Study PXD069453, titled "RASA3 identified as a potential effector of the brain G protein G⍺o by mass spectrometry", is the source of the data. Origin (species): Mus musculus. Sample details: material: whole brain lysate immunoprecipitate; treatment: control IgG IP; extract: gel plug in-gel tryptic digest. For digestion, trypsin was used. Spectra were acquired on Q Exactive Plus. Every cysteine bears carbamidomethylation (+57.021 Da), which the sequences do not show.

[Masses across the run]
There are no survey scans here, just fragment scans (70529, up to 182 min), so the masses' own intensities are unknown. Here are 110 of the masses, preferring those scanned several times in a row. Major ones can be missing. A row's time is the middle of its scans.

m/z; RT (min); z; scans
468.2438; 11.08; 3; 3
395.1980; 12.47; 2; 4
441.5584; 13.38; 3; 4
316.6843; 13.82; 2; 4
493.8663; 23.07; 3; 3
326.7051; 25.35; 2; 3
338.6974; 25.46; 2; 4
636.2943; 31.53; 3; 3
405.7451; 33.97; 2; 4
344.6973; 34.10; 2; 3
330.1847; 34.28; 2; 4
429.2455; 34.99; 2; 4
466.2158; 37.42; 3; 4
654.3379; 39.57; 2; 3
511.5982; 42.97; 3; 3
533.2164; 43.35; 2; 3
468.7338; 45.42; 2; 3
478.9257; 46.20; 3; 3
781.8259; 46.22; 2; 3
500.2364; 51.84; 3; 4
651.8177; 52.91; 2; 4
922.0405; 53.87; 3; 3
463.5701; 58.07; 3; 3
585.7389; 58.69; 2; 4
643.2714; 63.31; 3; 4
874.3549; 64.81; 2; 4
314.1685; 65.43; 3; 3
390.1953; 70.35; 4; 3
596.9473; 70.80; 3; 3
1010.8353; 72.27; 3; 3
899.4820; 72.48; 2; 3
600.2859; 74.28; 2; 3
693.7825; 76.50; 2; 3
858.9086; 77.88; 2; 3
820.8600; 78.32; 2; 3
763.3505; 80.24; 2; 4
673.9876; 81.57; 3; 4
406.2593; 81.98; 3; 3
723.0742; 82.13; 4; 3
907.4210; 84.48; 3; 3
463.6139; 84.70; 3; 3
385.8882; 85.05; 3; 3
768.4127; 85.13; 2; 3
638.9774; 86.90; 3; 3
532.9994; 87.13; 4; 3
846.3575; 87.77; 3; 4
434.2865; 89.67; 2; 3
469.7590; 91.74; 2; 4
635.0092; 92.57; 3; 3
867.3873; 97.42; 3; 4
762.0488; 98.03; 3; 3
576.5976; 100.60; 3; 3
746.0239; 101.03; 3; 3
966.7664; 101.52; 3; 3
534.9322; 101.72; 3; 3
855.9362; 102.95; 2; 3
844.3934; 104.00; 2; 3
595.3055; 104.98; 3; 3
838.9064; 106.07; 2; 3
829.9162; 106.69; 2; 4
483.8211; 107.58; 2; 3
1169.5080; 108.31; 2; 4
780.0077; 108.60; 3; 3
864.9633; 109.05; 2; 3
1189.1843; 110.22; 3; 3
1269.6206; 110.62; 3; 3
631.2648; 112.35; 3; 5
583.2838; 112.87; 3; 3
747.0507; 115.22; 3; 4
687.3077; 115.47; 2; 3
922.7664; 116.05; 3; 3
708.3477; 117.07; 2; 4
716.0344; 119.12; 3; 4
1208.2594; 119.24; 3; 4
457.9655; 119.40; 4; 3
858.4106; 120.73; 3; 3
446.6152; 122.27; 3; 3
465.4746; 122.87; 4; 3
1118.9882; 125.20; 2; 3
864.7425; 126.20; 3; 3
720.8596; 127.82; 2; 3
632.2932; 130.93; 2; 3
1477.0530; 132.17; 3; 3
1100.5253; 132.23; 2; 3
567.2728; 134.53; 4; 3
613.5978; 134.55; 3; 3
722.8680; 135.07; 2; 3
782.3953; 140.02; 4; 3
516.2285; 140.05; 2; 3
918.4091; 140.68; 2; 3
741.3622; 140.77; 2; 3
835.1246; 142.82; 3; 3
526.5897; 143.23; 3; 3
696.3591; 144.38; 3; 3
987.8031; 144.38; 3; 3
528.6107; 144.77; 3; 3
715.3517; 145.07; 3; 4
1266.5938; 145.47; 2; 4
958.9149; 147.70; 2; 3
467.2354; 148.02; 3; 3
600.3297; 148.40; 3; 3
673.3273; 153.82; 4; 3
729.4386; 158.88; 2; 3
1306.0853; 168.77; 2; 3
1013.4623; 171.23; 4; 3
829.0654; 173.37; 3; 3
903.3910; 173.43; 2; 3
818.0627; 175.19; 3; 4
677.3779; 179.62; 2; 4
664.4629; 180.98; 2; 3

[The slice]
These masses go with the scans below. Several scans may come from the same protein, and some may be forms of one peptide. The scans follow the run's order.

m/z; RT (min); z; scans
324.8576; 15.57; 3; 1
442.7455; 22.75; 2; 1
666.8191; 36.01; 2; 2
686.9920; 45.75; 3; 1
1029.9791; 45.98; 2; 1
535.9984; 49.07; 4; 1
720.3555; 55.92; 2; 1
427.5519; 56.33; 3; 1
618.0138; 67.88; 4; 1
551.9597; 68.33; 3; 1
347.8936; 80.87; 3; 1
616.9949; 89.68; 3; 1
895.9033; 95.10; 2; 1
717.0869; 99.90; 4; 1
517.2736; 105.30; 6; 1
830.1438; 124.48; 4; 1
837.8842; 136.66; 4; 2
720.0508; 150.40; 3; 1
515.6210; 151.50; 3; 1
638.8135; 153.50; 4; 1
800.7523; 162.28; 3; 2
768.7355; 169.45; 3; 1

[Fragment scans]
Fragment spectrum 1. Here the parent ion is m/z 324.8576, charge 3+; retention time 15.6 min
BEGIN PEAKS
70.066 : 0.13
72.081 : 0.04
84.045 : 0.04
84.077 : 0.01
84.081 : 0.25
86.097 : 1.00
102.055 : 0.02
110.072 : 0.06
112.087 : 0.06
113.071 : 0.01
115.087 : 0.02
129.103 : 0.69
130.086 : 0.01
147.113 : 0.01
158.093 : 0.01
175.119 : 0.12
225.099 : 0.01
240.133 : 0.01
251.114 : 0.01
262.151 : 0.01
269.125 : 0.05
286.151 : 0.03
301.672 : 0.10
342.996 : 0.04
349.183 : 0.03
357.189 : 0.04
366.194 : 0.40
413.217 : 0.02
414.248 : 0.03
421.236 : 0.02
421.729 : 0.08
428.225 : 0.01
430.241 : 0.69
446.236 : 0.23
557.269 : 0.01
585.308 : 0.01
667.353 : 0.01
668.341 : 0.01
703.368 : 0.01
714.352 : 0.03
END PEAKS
Peptide: LKERPSSR (0.99)
From: Tight junction protein 2 (Tjp2, Q9Z0U1)
Interpreted peaks: 86.097 immonium L/I, 430.241 y7(2+), 366.194 y6(2+), 84.081 immonium K-NH3, 446.236 y4, 70.066 immonium P, 175.119 y1, 301.672 y5(2+), 421.729 y7-NH3(2+), 112.087 immonium R-NH3, 357.189 y6-H2O(2+), 84.045 immonium E-H2O, 286.151 internal ER, 714.352 y6-NH3, 414.248 internal KER, 349.183 y3, 421.236 y7-H2O(2+), 102.055 immonium E, 158.093 y1-NH3, 262.151 y2, 585.308 y5-NH3, 428.225 y4-H2O

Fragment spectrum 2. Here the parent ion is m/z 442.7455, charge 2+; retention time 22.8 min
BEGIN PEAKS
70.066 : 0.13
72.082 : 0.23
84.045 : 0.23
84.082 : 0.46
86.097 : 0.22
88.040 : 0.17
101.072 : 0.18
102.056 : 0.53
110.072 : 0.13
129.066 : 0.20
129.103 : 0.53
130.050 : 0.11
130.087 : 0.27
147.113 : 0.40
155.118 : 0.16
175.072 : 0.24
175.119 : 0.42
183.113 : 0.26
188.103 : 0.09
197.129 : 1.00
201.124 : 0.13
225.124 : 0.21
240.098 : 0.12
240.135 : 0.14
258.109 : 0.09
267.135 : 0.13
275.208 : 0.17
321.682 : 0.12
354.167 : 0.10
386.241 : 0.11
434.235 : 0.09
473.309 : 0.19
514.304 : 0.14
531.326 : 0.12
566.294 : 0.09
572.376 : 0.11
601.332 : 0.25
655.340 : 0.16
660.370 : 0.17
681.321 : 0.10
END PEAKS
Peptide: (+26.02)-KESELPR (0.70)
From: Polymerase delta-interacting protein 3 (Poldip3, Q8BG81), if the peptide is right
Interpreted peaks: 102.056 immonium E, 84.082 immonium K-NH3, 175.119 y1, 601.332 y5, 84.045 immonium E-H2O, 86.097 immonium L/I, 155.118 b1, 514.304 y4, 70.066 immonium P, 267.135 b2-NH3, 354.167 b3-NH3, 434.235 p-NH3(2+)

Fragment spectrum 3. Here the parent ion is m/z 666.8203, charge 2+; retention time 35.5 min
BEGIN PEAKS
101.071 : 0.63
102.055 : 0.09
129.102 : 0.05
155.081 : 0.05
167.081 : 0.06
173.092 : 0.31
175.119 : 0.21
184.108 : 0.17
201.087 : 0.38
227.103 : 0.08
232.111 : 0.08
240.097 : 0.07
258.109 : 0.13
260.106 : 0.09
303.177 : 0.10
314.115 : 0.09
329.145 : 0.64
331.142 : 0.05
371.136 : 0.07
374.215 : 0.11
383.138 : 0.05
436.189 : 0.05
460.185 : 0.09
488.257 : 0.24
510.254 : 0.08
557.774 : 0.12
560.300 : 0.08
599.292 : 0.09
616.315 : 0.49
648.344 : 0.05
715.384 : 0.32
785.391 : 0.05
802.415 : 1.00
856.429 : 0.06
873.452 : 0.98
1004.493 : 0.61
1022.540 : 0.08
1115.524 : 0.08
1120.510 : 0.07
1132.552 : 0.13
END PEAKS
Peptide: AEQMASVQNAQR (0.99)
From: Tight junction protein 2 (Tjp2, Q9Z0U1)
Interpreted peaks: 802.415 y7, 873.452 y8, 329.145 b3, 101.071 immonium Q, 1004.493 y9, 616.315 y5, 201.087 b2, 715.384 y6, 173.092 a2, 488.257 y4, 175.119 y1, 258.109 internal EQ, 1132.552 y10, 557.774 y10-H2O(2+), 374.215 y3, 303.177 y2, 460.185 b4, 260.106 internal QM, 599.292 y5-NH3, 102.055 immonium E, 1115.524 y10-NH3, 232.111 internal QM-CO, 240.097 internal EQ-H2O, 856.429 y8-NH3, 331.142 internal QMA, 785.391 y7-NH3

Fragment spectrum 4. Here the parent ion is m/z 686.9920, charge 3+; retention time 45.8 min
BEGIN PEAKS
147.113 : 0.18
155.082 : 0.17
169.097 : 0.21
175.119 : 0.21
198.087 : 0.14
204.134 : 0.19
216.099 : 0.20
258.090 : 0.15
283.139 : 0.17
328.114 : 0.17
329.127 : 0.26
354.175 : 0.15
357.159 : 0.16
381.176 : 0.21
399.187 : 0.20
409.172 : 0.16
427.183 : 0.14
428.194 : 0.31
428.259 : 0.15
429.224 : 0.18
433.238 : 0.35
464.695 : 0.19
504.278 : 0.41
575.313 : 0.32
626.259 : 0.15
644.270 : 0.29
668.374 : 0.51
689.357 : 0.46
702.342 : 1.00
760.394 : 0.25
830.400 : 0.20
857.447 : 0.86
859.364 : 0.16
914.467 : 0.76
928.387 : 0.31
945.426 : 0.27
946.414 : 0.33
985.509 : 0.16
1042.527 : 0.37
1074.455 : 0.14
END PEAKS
Peptide: APCVSESQSAGAGPANAATQGK (0.90)
From: PALM2-AKAP2 fusion protein (Pakap, O54931)
Interpreted peaks: 857.447 y9, 914.467 y10, 689.357 y7, 504.278 y5, 1042.527 y12, 433.238 y4, 575.313 y6, 928.387 b9-H2O, 428.194 b4, 644.270 b6, 329.127 b3, 760.394 y8, 169.097 b2, 216.099 internal SQ, 204.134 y2, 429.224 y9(2+), 147.113 y1, 283.139 internal PAN, 155.082 internal GP, 357.159 internal PCV, 859.364 b8, 985.509 y11, 354.175 internal PANA, 258.090 internal PC, 626.259 b6-H2O, 1074.455 b11, 198.087 internal SQ-H2O

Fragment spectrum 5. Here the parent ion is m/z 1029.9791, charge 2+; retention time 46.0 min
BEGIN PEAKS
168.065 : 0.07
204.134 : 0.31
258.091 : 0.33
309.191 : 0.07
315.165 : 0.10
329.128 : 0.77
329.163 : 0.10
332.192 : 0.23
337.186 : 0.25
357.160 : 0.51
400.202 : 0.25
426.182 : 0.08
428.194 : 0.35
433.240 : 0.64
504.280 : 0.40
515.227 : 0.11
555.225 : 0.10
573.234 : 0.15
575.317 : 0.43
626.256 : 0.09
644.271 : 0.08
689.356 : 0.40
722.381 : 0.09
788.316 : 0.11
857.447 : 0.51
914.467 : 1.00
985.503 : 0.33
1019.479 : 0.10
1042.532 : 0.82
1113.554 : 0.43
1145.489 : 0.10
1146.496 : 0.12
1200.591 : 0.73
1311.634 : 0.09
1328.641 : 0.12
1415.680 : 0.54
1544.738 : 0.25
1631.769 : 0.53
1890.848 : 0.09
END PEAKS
Same neutral mass as scan 4, in a different charge state and at about the same time. Recurring here: that scan's y4, y5, y6, y7, y9, y10, y11 and y12.
Peptide: APCVSESQSAGAGPANAATQGK (0.99)
From: PALM2-AKAP2 fusion protein (Pakap, O54931)
Interpreted peaks: 914.467 y10, 1042.532 y12, 329.128 b3, 1200.591 y14, 433.240 y4, 1415.680 y16, 1631.769 y18, 357.160 internal PCV, 857.447 y9, 575.317 y6, 1113.554 y13, 504.280 y5, 689.356 y7, 428.194 b4, 985.503 y11, 258.091 internal PC, 204.134 y2, 400.202 a4, 1544.738 y17, 332.192 y3, 573.234 internal PCVSE, 1146.496 b12 iso1, 1328.641 y15, 515.227 b5, 315.165 y3-NH3, 1145.489 b12, 1311.634 y15-NH3, 626.256 b6-H2O, 1890.848 y20, 644.271 b6

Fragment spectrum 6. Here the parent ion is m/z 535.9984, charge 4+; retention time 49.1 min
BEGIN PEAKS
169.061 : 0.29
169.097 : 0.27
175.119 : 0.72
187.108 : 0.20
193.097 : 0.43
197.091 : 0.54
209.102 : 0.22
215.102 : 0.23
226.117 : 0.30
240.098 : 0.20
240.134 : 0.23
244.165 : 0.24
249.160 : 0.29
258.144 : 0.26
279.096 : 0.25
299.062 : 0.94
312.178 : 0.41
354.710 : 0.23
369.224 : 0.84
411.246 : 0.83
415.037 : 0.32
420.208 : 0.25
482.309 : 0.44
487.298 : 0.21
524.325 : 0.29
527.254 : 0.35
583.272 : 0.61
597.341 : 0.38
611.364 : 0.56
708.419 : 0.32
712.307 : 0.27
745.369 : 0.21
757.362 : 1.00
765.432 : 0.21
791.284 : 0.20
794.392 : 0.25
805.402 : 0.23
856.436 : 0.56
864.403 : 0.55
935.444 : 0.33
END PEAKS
Peptide: QGGYSMHQLQGNKEYGSEK (0.60)
From: Arf-GAP with SH3 domain, ANK repeat and PH domain-containing protein 1 (Asap1, Q9QWY8), if the peptide is right
Interpreted peaks: 583.272 y5, 169.061 b2-NH3, 712.307 y6, 258.144 y2-H2O, 420.208 y4

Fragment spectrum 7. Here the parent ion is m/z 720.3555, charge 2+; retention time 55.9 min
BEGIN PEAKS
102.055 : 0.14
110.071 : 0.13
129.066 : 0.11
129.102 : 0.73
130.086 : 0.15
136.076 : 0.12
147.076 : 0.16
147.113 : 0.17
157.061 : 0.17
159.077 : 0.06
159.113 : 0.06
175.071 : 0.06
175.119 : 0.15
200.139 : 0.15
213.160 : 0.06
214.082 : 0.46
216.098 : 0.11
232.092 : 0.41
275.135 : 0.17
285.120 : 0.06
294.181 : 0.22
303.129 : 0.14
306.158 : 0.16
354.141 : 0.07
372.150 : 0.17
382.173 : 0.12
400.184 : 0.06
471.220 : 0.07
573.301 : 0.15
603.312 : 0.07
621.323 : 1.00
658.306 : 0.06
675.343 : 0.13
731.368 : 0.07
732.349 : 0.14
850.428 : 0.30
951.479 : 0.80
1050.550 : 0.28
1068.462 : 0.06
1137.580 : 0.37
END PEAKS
Peptide: SSGASVTTQPTEFK (0.99)
From: Polymerase delta-interacting protein 3 (Poldip3, Q8BG81)
Interpreted peaks: 621.323 y5, 951.479 y8, 129.102 y1-H2O, 214.082 b3-H2O, 232.092 b3, 1137.580 y10, 850.428 y7, 1050.550 y9, 294.181 y2, 147.113 y1, 157.061 b2-H2O, 372.150 b5-H2O, 275.135 a4, 147.076 a2, 130.086 y1-NH3, 303.129 b4, 732.349 y6-NH3, 102.055 immonium E, 216.098 internal SGA, 129.066 internal GA, 471.220 b6-H2O, 603.312 y5-H2O, 731.368 y6-H2O, 285.120 b4-H2O, 175.071 b2, 159.077 internal AS

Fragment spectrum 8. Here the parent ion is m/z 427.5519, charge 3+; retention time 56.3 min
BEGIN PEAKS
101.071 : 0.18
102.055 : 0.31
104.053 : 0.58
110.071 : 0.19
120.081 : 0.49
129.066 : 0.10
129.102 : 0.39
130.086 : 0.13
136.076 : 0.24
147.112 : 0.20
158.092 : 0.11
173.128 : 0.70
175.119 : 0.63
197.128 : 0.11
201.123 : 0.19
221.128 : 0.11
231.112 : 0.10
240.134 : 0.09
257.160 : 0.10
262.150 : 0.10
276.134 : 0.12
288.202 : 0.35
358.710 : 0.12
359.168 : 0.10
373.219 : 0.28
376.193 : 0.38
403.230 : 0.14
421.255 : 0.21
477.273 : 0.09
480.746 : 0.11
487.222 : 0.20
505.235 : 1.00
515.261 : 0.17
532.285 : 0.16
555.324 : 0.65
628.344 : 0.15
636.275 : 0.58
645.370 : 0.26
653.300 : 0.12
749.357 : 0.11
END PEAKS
Peptide: KQFQLMENSR (0.99)
From: PALM2-AKAP2 fusion protein (Pakap, O54931)
Interpreted peaks: 505.235 y4, 175.119 y1, 636.275 y5, 104.053 immonium M, 120.081 b2-H2O(2+), 376.193 y3, 102.055 immonium E, 645.370 b5, 487.222 y4-H2O, 101.071 immonium Q, 515.261 b4-NH3, 532.285 b4, 628.344 b5-NH3, 276.134 internal QF, 158.092 y1-NH3, 749.357 y6, 257.160 b2, 262.150 y2, 359.168 y3-NH3, 240.134 b2-NH3

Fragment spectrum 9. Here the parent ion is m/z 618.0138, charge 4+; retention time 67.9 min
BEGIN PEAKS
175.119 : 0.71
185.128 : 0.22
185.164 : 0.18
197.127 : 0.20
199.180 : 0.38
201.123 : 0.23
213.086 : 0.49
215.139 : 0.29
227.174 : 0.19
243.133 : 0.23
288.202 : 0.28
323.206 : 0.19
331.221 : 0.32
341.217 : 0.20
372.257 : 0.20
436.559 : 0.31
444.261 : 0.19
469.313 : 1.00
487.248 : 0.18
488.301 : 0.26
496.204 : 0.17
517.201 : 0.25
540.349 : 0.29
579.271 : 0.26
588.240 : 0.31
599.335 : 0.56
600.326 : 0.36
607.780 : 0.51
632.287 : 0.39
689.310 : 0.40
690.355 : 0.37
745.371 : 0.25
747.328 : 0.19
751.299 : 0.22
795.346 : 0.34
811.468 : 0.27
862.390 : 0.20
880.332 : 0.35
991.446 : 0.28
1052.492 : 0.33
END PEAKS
Peptide: SYHEAYEPDYGGGYSPSYDRR (0.90)
From: Tight junction protein 2 (Tjp2, Q9Z0U1)
Interpreted peaks: 175.119 y1, 607.780 y11(2+), 689.310 y12(2+), 880.332 b7, 795.346 y14(2+), 331.221 y2, 588.240 b5, 579.271 y10(2+), 517.201 b4, 751.299 b6

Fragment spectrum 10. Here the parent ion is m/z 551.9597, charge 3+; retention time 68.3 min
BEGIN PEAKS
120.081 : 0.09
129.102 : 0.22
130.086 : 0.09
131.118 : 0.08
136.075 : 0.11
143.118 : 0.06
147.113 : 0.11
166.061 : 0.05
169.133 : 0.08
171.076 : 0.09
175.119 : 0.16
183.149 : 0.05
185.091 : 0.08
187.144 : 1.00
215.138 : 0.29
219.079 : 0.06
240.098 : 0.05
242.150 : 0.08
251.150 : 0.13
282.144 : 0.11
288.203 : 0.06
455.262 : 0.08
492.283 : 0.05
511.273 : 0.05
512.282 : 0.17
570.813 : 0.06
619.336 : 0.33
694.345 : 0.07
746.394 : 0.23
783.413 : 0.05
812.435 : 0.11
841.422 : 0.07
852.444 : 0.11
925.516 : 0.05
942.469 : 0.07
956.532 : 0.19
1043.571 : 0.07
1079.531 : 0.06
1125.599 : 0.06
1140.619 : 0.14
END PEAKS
Peptide: TLSDPPSPLPHGPPNK (0.99)
From: Arf-GAP with SH3 domain, ANK repeat and PH domain-containing protein 1 (Asap1, Q9QWY8)
Interpreted peaks: 187.144 a2, 619.336 y12(2+), 215.138 b2, 746.394 y7, 129.102 y1-H2O, 956.532 y9, 512.282 y5, 1140.619 y11, 282.144 internal PPS, 147.113 y1, 130.086 y1-NH3, 455.262 y4, 185.091 internal PS, 1043.571 y10, 570.813 y11(2+), 492.283 internal PPSPL

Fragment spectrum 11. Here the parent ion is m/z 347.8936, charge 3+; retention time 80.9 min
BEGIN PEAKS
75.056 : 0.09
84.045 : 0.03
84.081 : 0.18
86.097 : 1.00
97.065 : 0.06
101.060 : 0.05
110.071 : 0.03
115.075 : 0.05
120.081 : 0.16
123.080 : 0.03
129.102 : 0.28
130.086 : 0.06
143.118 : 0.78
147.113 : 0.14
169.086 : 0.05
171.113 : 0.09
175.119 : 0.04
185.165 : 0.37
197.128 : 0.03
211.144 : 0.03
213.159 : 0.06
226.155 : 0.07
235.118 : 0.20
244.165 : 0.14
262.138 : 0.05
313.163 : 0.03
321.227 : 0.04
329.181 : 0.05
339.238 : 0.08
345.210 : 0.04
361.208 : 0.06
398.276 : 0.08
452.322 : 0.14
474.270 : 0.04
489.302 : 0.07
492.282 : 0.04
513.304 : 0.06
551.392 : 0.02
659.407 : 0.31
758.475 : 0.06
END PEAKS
Peptide: GILVGIKVDK (0.99)
From: Fructose-bisphosphate aldolase C (Aldoc, P05063)
Interpreted peaks: 86.097 immonium L/I, 143.118 a2, 185.165 internal LV-CO, 659.407 y6, 129.102 y1-H2O, 84.081 immonium K-NH3, 147.113 y1, 171.113 b2, 398.276 internal VGIK, 489.302 y4, 213.159 internal LV, 130.086 y1-NH3, 361.208 y3, 758.475 y7, 262.138 y2

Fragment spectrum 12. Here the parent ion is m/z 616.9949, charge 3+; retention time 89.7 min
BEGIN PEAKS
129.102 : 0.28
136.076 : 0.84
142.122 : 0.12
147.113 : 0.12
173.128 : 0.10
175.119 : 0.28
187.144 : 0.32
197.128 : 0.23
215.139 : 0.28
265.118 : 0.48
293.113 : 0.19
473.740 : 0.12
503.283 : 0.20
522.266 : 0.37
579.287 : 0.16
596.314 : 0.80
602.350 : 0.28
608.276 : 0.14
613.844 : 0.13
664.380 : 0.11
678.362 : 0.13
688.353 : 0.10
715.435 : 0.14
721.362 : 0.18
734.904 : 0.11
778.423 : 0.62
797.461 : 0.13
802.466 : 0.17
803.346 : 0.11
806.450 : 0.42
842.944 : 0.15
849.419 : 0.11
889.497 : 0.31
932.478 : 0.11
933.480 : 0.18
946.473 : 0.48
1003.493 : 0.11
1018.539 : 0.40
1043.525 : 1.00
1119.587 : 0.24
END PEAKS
Peptide: KPAQGNPLPPQIFNGDR (0.90)
From: SH3 domain-binding glutamic acid-rich-like protein 2 (Sh3bgrl2, Q8BG73)
Interpreted peaks: 1043.525 y9, 596.314 b6, 946.473 y8, 806.450 b8, 522.266 y9(2+), 175.119 y1, 721.362 y6, 579.287 b6-NH3, 608.276 y5, 473.740 y8(2+), 849.419 y7

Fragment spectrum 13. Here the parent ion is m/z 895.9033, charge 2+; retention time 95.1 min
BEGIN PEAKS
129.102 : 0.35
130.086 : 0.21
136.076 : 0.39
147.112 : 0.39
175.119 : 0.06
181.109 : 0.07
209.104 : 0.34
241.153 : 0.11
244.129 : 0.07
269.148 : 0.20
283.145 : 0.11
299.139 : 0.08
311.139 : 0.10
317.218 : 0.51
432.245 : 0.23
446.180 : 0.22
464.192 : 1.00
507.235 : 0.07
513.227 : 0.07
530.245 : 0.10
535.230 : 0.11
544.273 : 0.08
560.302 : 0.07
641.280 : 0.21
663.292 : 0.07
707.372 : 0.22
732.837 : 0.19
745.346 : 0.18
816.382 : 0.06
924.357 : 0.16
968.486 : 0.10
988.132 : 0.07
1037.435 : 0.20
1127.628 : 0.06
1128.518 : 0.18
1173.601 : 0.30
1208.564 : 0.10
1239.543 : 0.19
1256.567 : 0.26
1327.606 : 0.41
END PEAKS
Peptide: YYHAQCNFFQDGLK (0.99)
From: Arf-GAP with SH3 domain, ANK repeat and PH domain-containing protein 1 (Asap1, Q9QWY8)
Interpreted peaks: 464.192 b3, 317.218 y3, 1327.606 y11, 136.076 immonium Y, 147.112 y1, 129.102 y1-H2O, 209.104 internal HA, 1256.567 y10, 432.245 y4, 446.180 b3-H2O, 707.372 y6, 130.086 y1-NH3, 732.837 y12(2+), 1239.543 y10-NH3, 1128.518 y9, 535.230 b4, 968.486 y8, 299.139 a2, 663.292 b5, 507.235 a4, 560.302 y5, 181.109 internal HA-CO

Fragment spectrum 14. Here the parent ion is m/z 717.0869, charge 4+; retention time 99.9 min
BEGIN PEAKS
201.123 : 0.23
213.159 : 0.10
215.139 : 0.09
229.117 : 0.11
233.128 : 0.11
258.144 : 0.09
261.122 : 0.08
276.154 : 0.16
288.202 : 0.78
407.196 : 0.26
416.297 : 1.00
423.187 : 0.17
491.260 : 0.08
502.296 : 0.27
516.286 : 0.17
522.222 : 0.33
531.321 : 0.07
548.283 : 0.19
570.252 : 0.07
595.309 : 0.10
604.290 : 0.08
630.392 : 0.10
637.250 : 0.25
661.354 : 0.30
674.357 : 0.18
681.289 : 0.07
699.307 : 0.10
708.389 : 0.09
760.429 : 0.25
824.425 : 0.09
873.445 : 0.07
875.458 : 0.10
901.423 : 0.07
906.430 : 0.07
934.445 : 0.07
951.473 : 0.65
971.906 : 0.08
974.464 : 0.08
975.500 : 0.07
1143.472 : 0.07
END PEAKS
Peptide: none found

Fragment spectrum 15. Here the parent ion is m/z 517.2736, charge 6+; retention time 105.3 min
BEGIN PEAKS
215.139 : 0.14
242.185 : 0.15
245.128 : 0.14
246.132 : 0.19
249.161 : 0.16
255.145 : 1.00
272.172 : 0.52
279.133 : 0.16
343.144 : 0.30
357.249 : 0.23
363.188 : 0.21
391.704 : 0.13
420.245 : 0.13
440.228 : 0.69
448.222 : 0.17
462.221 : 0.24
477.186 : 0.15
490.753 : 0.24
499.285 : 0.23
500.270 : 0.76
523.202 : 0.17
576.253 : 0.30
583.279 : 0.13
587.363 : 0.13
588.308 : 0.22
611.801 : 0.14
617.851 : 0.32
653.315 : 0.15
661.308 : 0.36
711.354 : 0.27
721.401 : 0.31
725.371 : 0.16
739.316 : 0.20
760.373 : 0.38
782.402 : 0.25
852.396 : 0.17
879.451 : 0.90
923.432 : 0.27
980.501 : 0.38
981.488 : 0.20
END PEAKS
Peptide: ALSDHHVYLEGTLLKPNMVTPGHACPIK (0.90)
From: Fructose-bisphosphate aldolase C (Aldoc, P05063)
Interpreted peaks: 879.451 y8, 440.228 y8(2+), 760.373 b7, 980.501 y9, 661.308 b6, 343.144 internal PNM, 923.432 b8, 711.354 y13(2+), 782.402 y7, 462.221 b8(2+), 490.753 y9(2+), 357.249 y3, 588.308 y5, 363.188 y6(2+), 725.371 y6, 653.315 b12-H2O(2+), 477.186 internal SDHH, 242.185 y2-H2O, 611.801 b11(2+), 215.139 internal TL, 583.279 b10(2+), 391.704 y7(2+)

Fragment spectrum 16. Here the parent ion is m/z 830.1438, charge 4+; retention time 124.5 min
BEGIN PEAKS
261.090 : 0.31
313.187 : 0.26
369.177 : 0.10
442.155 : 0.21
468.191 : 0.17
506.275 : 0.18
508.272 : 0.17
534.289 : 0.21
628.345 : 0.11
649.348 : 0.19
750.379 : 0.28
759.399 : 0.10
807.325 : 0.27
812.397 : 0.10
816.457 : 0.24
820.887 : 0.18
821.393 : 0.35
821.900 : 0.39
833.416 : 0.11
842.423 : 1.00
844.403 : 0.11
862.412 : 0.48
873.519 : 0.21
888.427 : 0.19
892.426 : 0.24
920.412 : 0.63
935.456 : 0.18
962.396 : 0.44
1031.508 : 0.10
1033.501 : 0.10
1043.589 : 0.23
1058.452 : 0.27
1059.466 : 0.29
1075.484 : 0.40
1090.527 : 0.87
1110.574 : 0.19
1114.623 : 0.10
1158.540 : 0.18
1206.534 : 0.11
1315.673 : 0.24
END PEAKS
Peptide: NVGNNSFNDIMEANLPSPSPKPTPSSDMTVR picked at isotope +1 (0.75); alternatively NVGNNSFNDIMEAN(+0.98)LPSPSPKPTPSSDMTVR (0.10)
Either deamidation, or the instrument picked a heavier isotope.
From: Arf-GAP with SH3 domain, ANK repeat and PH domain-containing protein 1 (Asap1, Q9QWY8)
Interpreted peaks for the leading candidate: 842.423 y16(2+), 1090.527 y10, 962.396 b9, 1075.484 b10, 750.379 y14(2+), 1058.452 b10-NH3, 313.187 internal SPK, 1315.673 y12, 892.426 y8, 506.275 y4, 833.416 y16-H2O(2+), 1206.534 b11, 369.177 internal PSPS

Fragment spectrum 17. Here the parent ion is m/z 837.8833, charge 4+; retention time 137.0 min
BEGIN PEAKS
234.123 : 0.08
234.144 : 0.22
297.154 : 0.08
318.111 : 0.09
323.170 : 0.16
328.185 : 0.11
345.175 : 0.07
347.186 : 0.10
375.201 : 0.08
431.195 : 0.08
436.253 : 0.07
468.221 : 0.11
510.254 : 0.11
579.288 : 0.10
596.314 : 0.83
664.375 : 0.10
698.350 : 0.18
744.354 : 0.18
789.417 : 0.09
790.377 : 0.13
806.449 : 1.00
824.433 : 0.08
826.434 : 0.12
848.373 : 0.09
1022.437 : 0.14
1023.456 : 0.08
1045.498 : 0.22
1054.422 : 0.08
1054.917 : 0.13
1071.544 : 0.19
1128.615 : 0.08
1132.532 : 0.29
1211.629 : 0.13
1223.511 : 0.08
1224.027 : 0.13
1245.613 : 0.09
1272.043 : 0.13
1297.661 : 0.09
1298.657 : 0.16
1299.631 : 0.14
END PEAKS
Compared with scan 12, this peptide measures about 1499.54 Da heavier. The peaks in common include that scan's b6 and b8. Moved by the same mass, divided by the ion's charge: that scan's y8(2+) to 1223.511 (y20(2+) here), y9(2+) to 1272.043 (y21(2+) here).
Peptide: KPAQGNPLPPQIFN(+0.98)GDRYCGDYDSFFESK (0.75)
From: SH3 domain-binding glutamic acid-rich-like protein 2 (Sh3bgrl2, Q8BG73), if the peptide is right
Interpreted peaks: 806.449 b8, 596.314 b6, 234.144 y2, 744.354 y6, 698.350 internal PPQIFN(+0.98), 323.170 internal PPQ, 1022.437 y8, 1272.043 y21(2+), 1054.917 y17(2+) iso1, 468.221 internal PAQGN, 510.254 y4, 347.186 b7(2+), 579.288 b6-NH3, 848.373 y21(3+), 789.417 b8-NH3, 1128.615 b11, 1054.422 y17(2+), 297.154 internal PAQ, 1223.511 y20(2+), 436.253 internal LPPQ, 345.175 y3-H2O

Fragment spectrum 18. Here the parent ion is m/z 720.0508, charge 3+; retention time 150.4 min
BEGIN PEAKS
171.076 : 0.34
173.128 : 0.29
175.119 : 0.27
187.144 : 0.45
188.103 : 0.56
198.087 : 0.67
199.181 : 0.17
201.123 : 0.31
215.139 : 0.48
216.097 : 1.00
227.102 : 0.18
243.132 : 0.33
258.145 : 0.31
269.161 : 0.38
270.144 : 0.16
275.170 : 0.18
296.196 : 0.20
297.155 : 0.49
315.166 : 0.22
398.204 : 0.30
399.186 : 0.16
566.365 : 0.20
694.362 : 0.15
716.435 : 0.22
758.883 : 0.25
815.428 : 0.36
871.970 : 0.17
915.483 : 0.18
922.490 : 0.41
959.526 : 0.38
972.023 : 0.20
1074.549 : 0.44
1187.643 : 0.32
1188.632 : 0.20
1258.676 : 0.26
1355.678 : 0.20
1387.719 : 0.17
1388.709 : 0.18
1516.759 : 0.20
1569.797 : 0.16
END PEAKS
Peptide: NTVTLLEEALDQDRTALQK (0.99)
From: Arf-GAP with SH3 domain, ANK repeat and PH domain-containing protein 1 (Asap1, Q9QWY8)
Interpreted peaks: 216.097 b2, 198.087 b2-H2O, 188.103 a2, 297.155 b3-H2O, 215.139 internal TL, 187.144 internal TL-CO, 1074.549 y9, 922.490 y16(2+), 959.526 y8, 815.428 y14(2+), 243.132 internal LE, 1187.643 y10, 201.123 internal TV, 258.145 y2-NH3, 398.204 b4-H2O, 173.128 internal TV-CO, 1258.676 y11, 758.883 y13(2+), 716.435 y6, 315.166 b3, 972.023 y17(2+), 1516.759 y13, 275.170 y2, 1387.719 y12, 871.970 y15(2+), 399.186 b4-NH3, 694.362 y12(2+)

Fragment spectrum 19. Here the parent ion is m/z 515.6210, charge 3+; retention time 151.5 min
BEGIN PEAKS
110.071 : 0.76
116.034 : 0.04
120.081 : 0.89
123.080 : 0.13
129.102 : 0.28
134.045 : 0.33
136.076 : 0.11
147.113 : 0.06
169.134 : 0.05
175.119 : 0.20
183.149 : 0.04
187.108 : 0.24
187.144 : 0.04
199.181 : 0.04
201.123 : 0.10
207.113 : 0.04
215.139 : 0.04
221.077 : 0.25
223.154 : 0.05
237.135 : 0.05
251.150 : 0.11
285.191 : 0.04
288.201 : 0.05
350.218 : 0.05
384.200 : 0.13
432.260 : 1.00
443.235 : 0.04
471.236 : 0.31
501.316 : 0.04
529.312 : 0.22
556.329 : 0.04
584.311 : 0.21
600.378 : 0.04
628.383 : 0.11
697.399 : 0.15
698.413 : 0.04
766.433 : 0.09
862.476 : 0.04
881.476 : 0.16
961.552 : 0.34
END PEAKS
Peptide: KGVFPVSFVHILSD (0.99)
From: Arf-GAP with SH3 domain, ANK repeat and PH domain-containing protein 1 (Asap1, Q9QWY8)
Interpreted peaks: 432.260 b4, 120.081 immonium F, 110.071 immonium H, 961.552 b9, 134.045 y1, 471.236 internal SFVH, 221.077 y2, 187.108 internal VS, 529.312 b5, 584.311 y5, 697.399 b7-H2O, 384.200 internal FVH, 628.383 b6, 251.150 internal HI, 201.123 internal LS, 237.135 internal VH, 350.218 internal VHI, 223.154 internal HI-CO, 285.191 b3, 501.316 a5, 116.034 y1-H2O, 862.476 b8

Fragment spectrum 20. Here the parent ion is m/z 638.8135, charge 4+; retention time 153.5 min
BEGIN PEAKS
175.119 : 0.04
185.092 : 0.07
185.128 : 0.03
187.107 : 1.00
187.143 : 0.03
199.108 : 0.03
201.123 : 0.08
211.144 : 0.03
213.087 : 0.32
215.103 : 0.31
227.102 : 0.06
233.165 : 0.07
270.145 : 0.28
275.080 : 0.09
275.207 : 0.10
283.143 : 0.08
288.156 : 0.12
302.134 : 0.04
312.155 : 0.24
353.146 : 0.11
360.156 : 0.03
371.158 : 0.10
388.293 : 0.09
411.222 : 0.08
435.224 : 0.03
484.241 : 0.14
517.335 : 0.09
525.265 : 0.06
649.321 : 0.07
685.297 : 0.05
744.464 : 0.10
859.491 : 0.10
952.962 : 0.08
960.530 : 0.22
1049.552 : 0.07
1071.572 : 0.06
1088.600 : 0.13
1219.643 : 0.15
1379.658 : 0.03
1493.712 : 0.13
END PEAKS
Peptide: DVSSLFPDVVNCMQTDNLELKK (0.99)
From: AP-2 complex subunit beta (Ap2b1, Q9DBG3)
Interpreted peaks: 187.107 a2, 213.087 internal PD, 215.103 b2, 270.145 internal SSL-H2O, 312.155 internal PDV, 960.530 y8, 1219.643 y10, 484.241 b5-H2O, 1493.712 y12, 1088.600 y9, 288.156 internal SSL, 371.158 b4-H2O, 275.207 y2, 859.491 y7, 744.464 y6, 275.080 internal NC, 517.335 y4, 388.293 y3, 201.123 internal SL, 411.222 internal PDVV, 649.321 b6, 185.092 internal PD-CO, 525.265 internal PDVVN, 1071.572 y9-NH3, 685.297 internal PDVVNC, 302.134 b3, 360.156 internal FPD, 1379.658 y11, 435.224 internal SSLF

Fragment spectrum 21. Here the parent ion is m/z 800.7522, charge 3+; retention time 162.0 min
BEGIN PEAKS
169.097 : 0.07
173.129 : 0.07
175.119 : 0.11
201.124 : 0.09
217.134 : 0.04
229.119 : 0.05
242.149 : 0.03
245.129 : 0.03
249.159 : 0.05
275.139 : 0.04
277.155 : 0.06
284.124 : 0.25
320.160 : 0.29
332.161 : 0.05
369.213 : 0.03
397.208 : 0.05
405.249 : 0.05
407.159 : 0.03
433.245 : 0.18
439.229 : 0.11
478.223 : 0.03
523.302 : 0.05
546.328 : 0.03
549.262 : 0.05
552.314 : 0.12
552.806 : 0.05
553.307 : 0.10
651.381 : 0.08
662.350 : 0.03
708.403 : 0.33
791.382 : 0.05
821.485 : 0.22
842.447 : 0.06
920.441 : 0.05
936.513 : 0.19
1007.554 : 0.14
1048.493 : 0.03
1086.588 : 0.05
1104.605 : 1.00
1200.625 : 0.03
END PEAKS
Peptide: GVYIIGSSGFDSIPADLGVLYTR (0.99)
From: Saccharopine dehydrogenase-like oxidoreductase (Sccpdh, Q8R127)
Interpreted peaks: 1104.605 y10, 708.403 y6, 320.160 b3, 284.124 internal PAD, 821.485 y7, 936.513 y8, 433.245 b4, 1007.554 y9, 552.314 y4, 439.229 y3, 175.119 y1, 201.124 internal SI, 651.381 y5, 169.097 internal PA, 173.129 internal SI-CO, 277.155 internal YI, 405.249 a4, 1086.588 y10-H2O, 397.208 internal IPAD, 552.806 y10(2+), 249.159 internal YI-CO, 229.119 internal DL, 369.213 internal SIPA, 546.328 b5, 1200.625 p(2+), 407.159 internal SGFD

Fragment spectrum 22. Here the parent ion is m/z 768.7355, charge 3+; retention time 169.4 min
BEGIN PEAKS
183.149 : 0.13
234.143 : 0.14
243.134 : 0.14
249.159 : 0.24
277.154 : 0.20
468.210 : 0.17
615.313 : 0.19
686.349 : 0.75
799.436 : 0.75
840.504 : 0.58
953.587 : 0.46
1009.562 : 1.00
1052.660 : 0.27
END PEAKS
Peptide: LYGFLQSGDSLNPLLASFFSK (0.90)
From: Serine/threonine-protein phosphatase 6 regulatory subunit 1 (Ppp6r1, Q7TSI3)
Interpreted peaks: 1009.562 y9, 686.349 y6, 799.436 y7, 249.159 a2, 277.154 b2, 615.313 y5, 234.143 y2

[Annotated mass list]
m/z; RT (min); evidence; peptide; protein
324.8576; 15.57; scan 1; LKERPSSR; Tjp2
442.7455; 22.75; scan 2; (+26.02)-KESELPR (uncertain); Poldip3, if the peptide is right
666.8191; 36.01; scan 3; AEQMASVQNAQR; Tjp2
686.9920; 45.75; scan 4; APCVSESQSAGAGPANAATQGK; Pakap
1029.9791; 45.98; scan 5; APCVSESQSAGAGPANAATQGK; Pakap
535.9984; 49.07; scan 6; QGGYSMHQLQGNKEYGSEK (uncertain); Asap1, if the peptide is right
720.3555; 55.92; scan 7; SSGASVTTQPTEFK; Poldip3
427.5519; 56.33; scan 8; KQFQLMENSR; Pakap
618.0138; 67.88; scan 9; SYHEAYEPDYGGGYSPSYDRR; Tjp2
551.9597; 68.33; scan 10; TLSDPPSPLPHGPPNK; Asap1
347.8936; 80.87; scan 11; GILVGIKVDK; Aldoc
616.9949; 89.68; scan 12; KPAQGNPLPPQIFNGDR; Sh3bgrl2
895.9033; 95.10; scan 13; YYHAQCNFFQDGLK; Asap1
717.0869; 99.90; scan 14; no label; -
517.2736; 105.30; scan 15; ALSDHHVYLEGTLLKPNMVTPGHACPIK; Aldoc
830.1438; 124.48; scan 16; NVGNNSFNDIMEANLPSPSPKPTPSSDMTVR picked at isotope +1 (uncertain); Asap1
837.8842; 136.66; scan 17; KPAQGNPLPPQIFN(+0.98)GDRYCGDYDSFFESK (uncertain); Sh3bgrl2, if the peptide is right
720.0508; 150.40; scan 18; NTVTLLEEALDQDRTALQK; Asap1
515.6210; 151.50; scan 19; KGVFPVSFVHILSD; Asap1
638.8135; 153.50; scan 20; DVSSLFPDVVNCMQTDNLELKK; Ap2b1
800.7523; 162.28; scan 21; GVYIIGSSGFDSIPADLGVLYTR; Sccpdh
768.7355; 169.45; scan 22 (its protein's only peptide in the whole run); LYGFLQSGDSLNPLLASFFSK; Ppp6r1 (rests on one peptide)

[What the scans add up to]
- Scans 1, 3 and 9: 3 peptides of Tight junction protein 2 (Tjp2, Q9Z0U1). These scans cover residues 225-245, 415-422 and 645-656 of its 1167 residues.
- Scans 4, 5 and 8: 2 peptides of PALM2-AKAP2 fusion protein (Pakap, O54931). These scans cover residues 545-554 and 610-631 of its 1089 residues.
- Scans 10, 13, 16, 18 and 19: 5 peptides of Arf-GAP with SH3 domain, ANK repeat and PH domain-containing protein 1 (Asap1, Q9QWY8). These scans cover residues 55-73, 243-256, 524-554, 852-867 and 1134-1147 of its 1147 residues. Scan 6 may belong here too.
- Scans 11 and 15: 2 peptides of Fructose-bisphosphate aldolase C (Aldoc, P05063). These scans cover residues 102-111 and 216-243 of its 363 residues.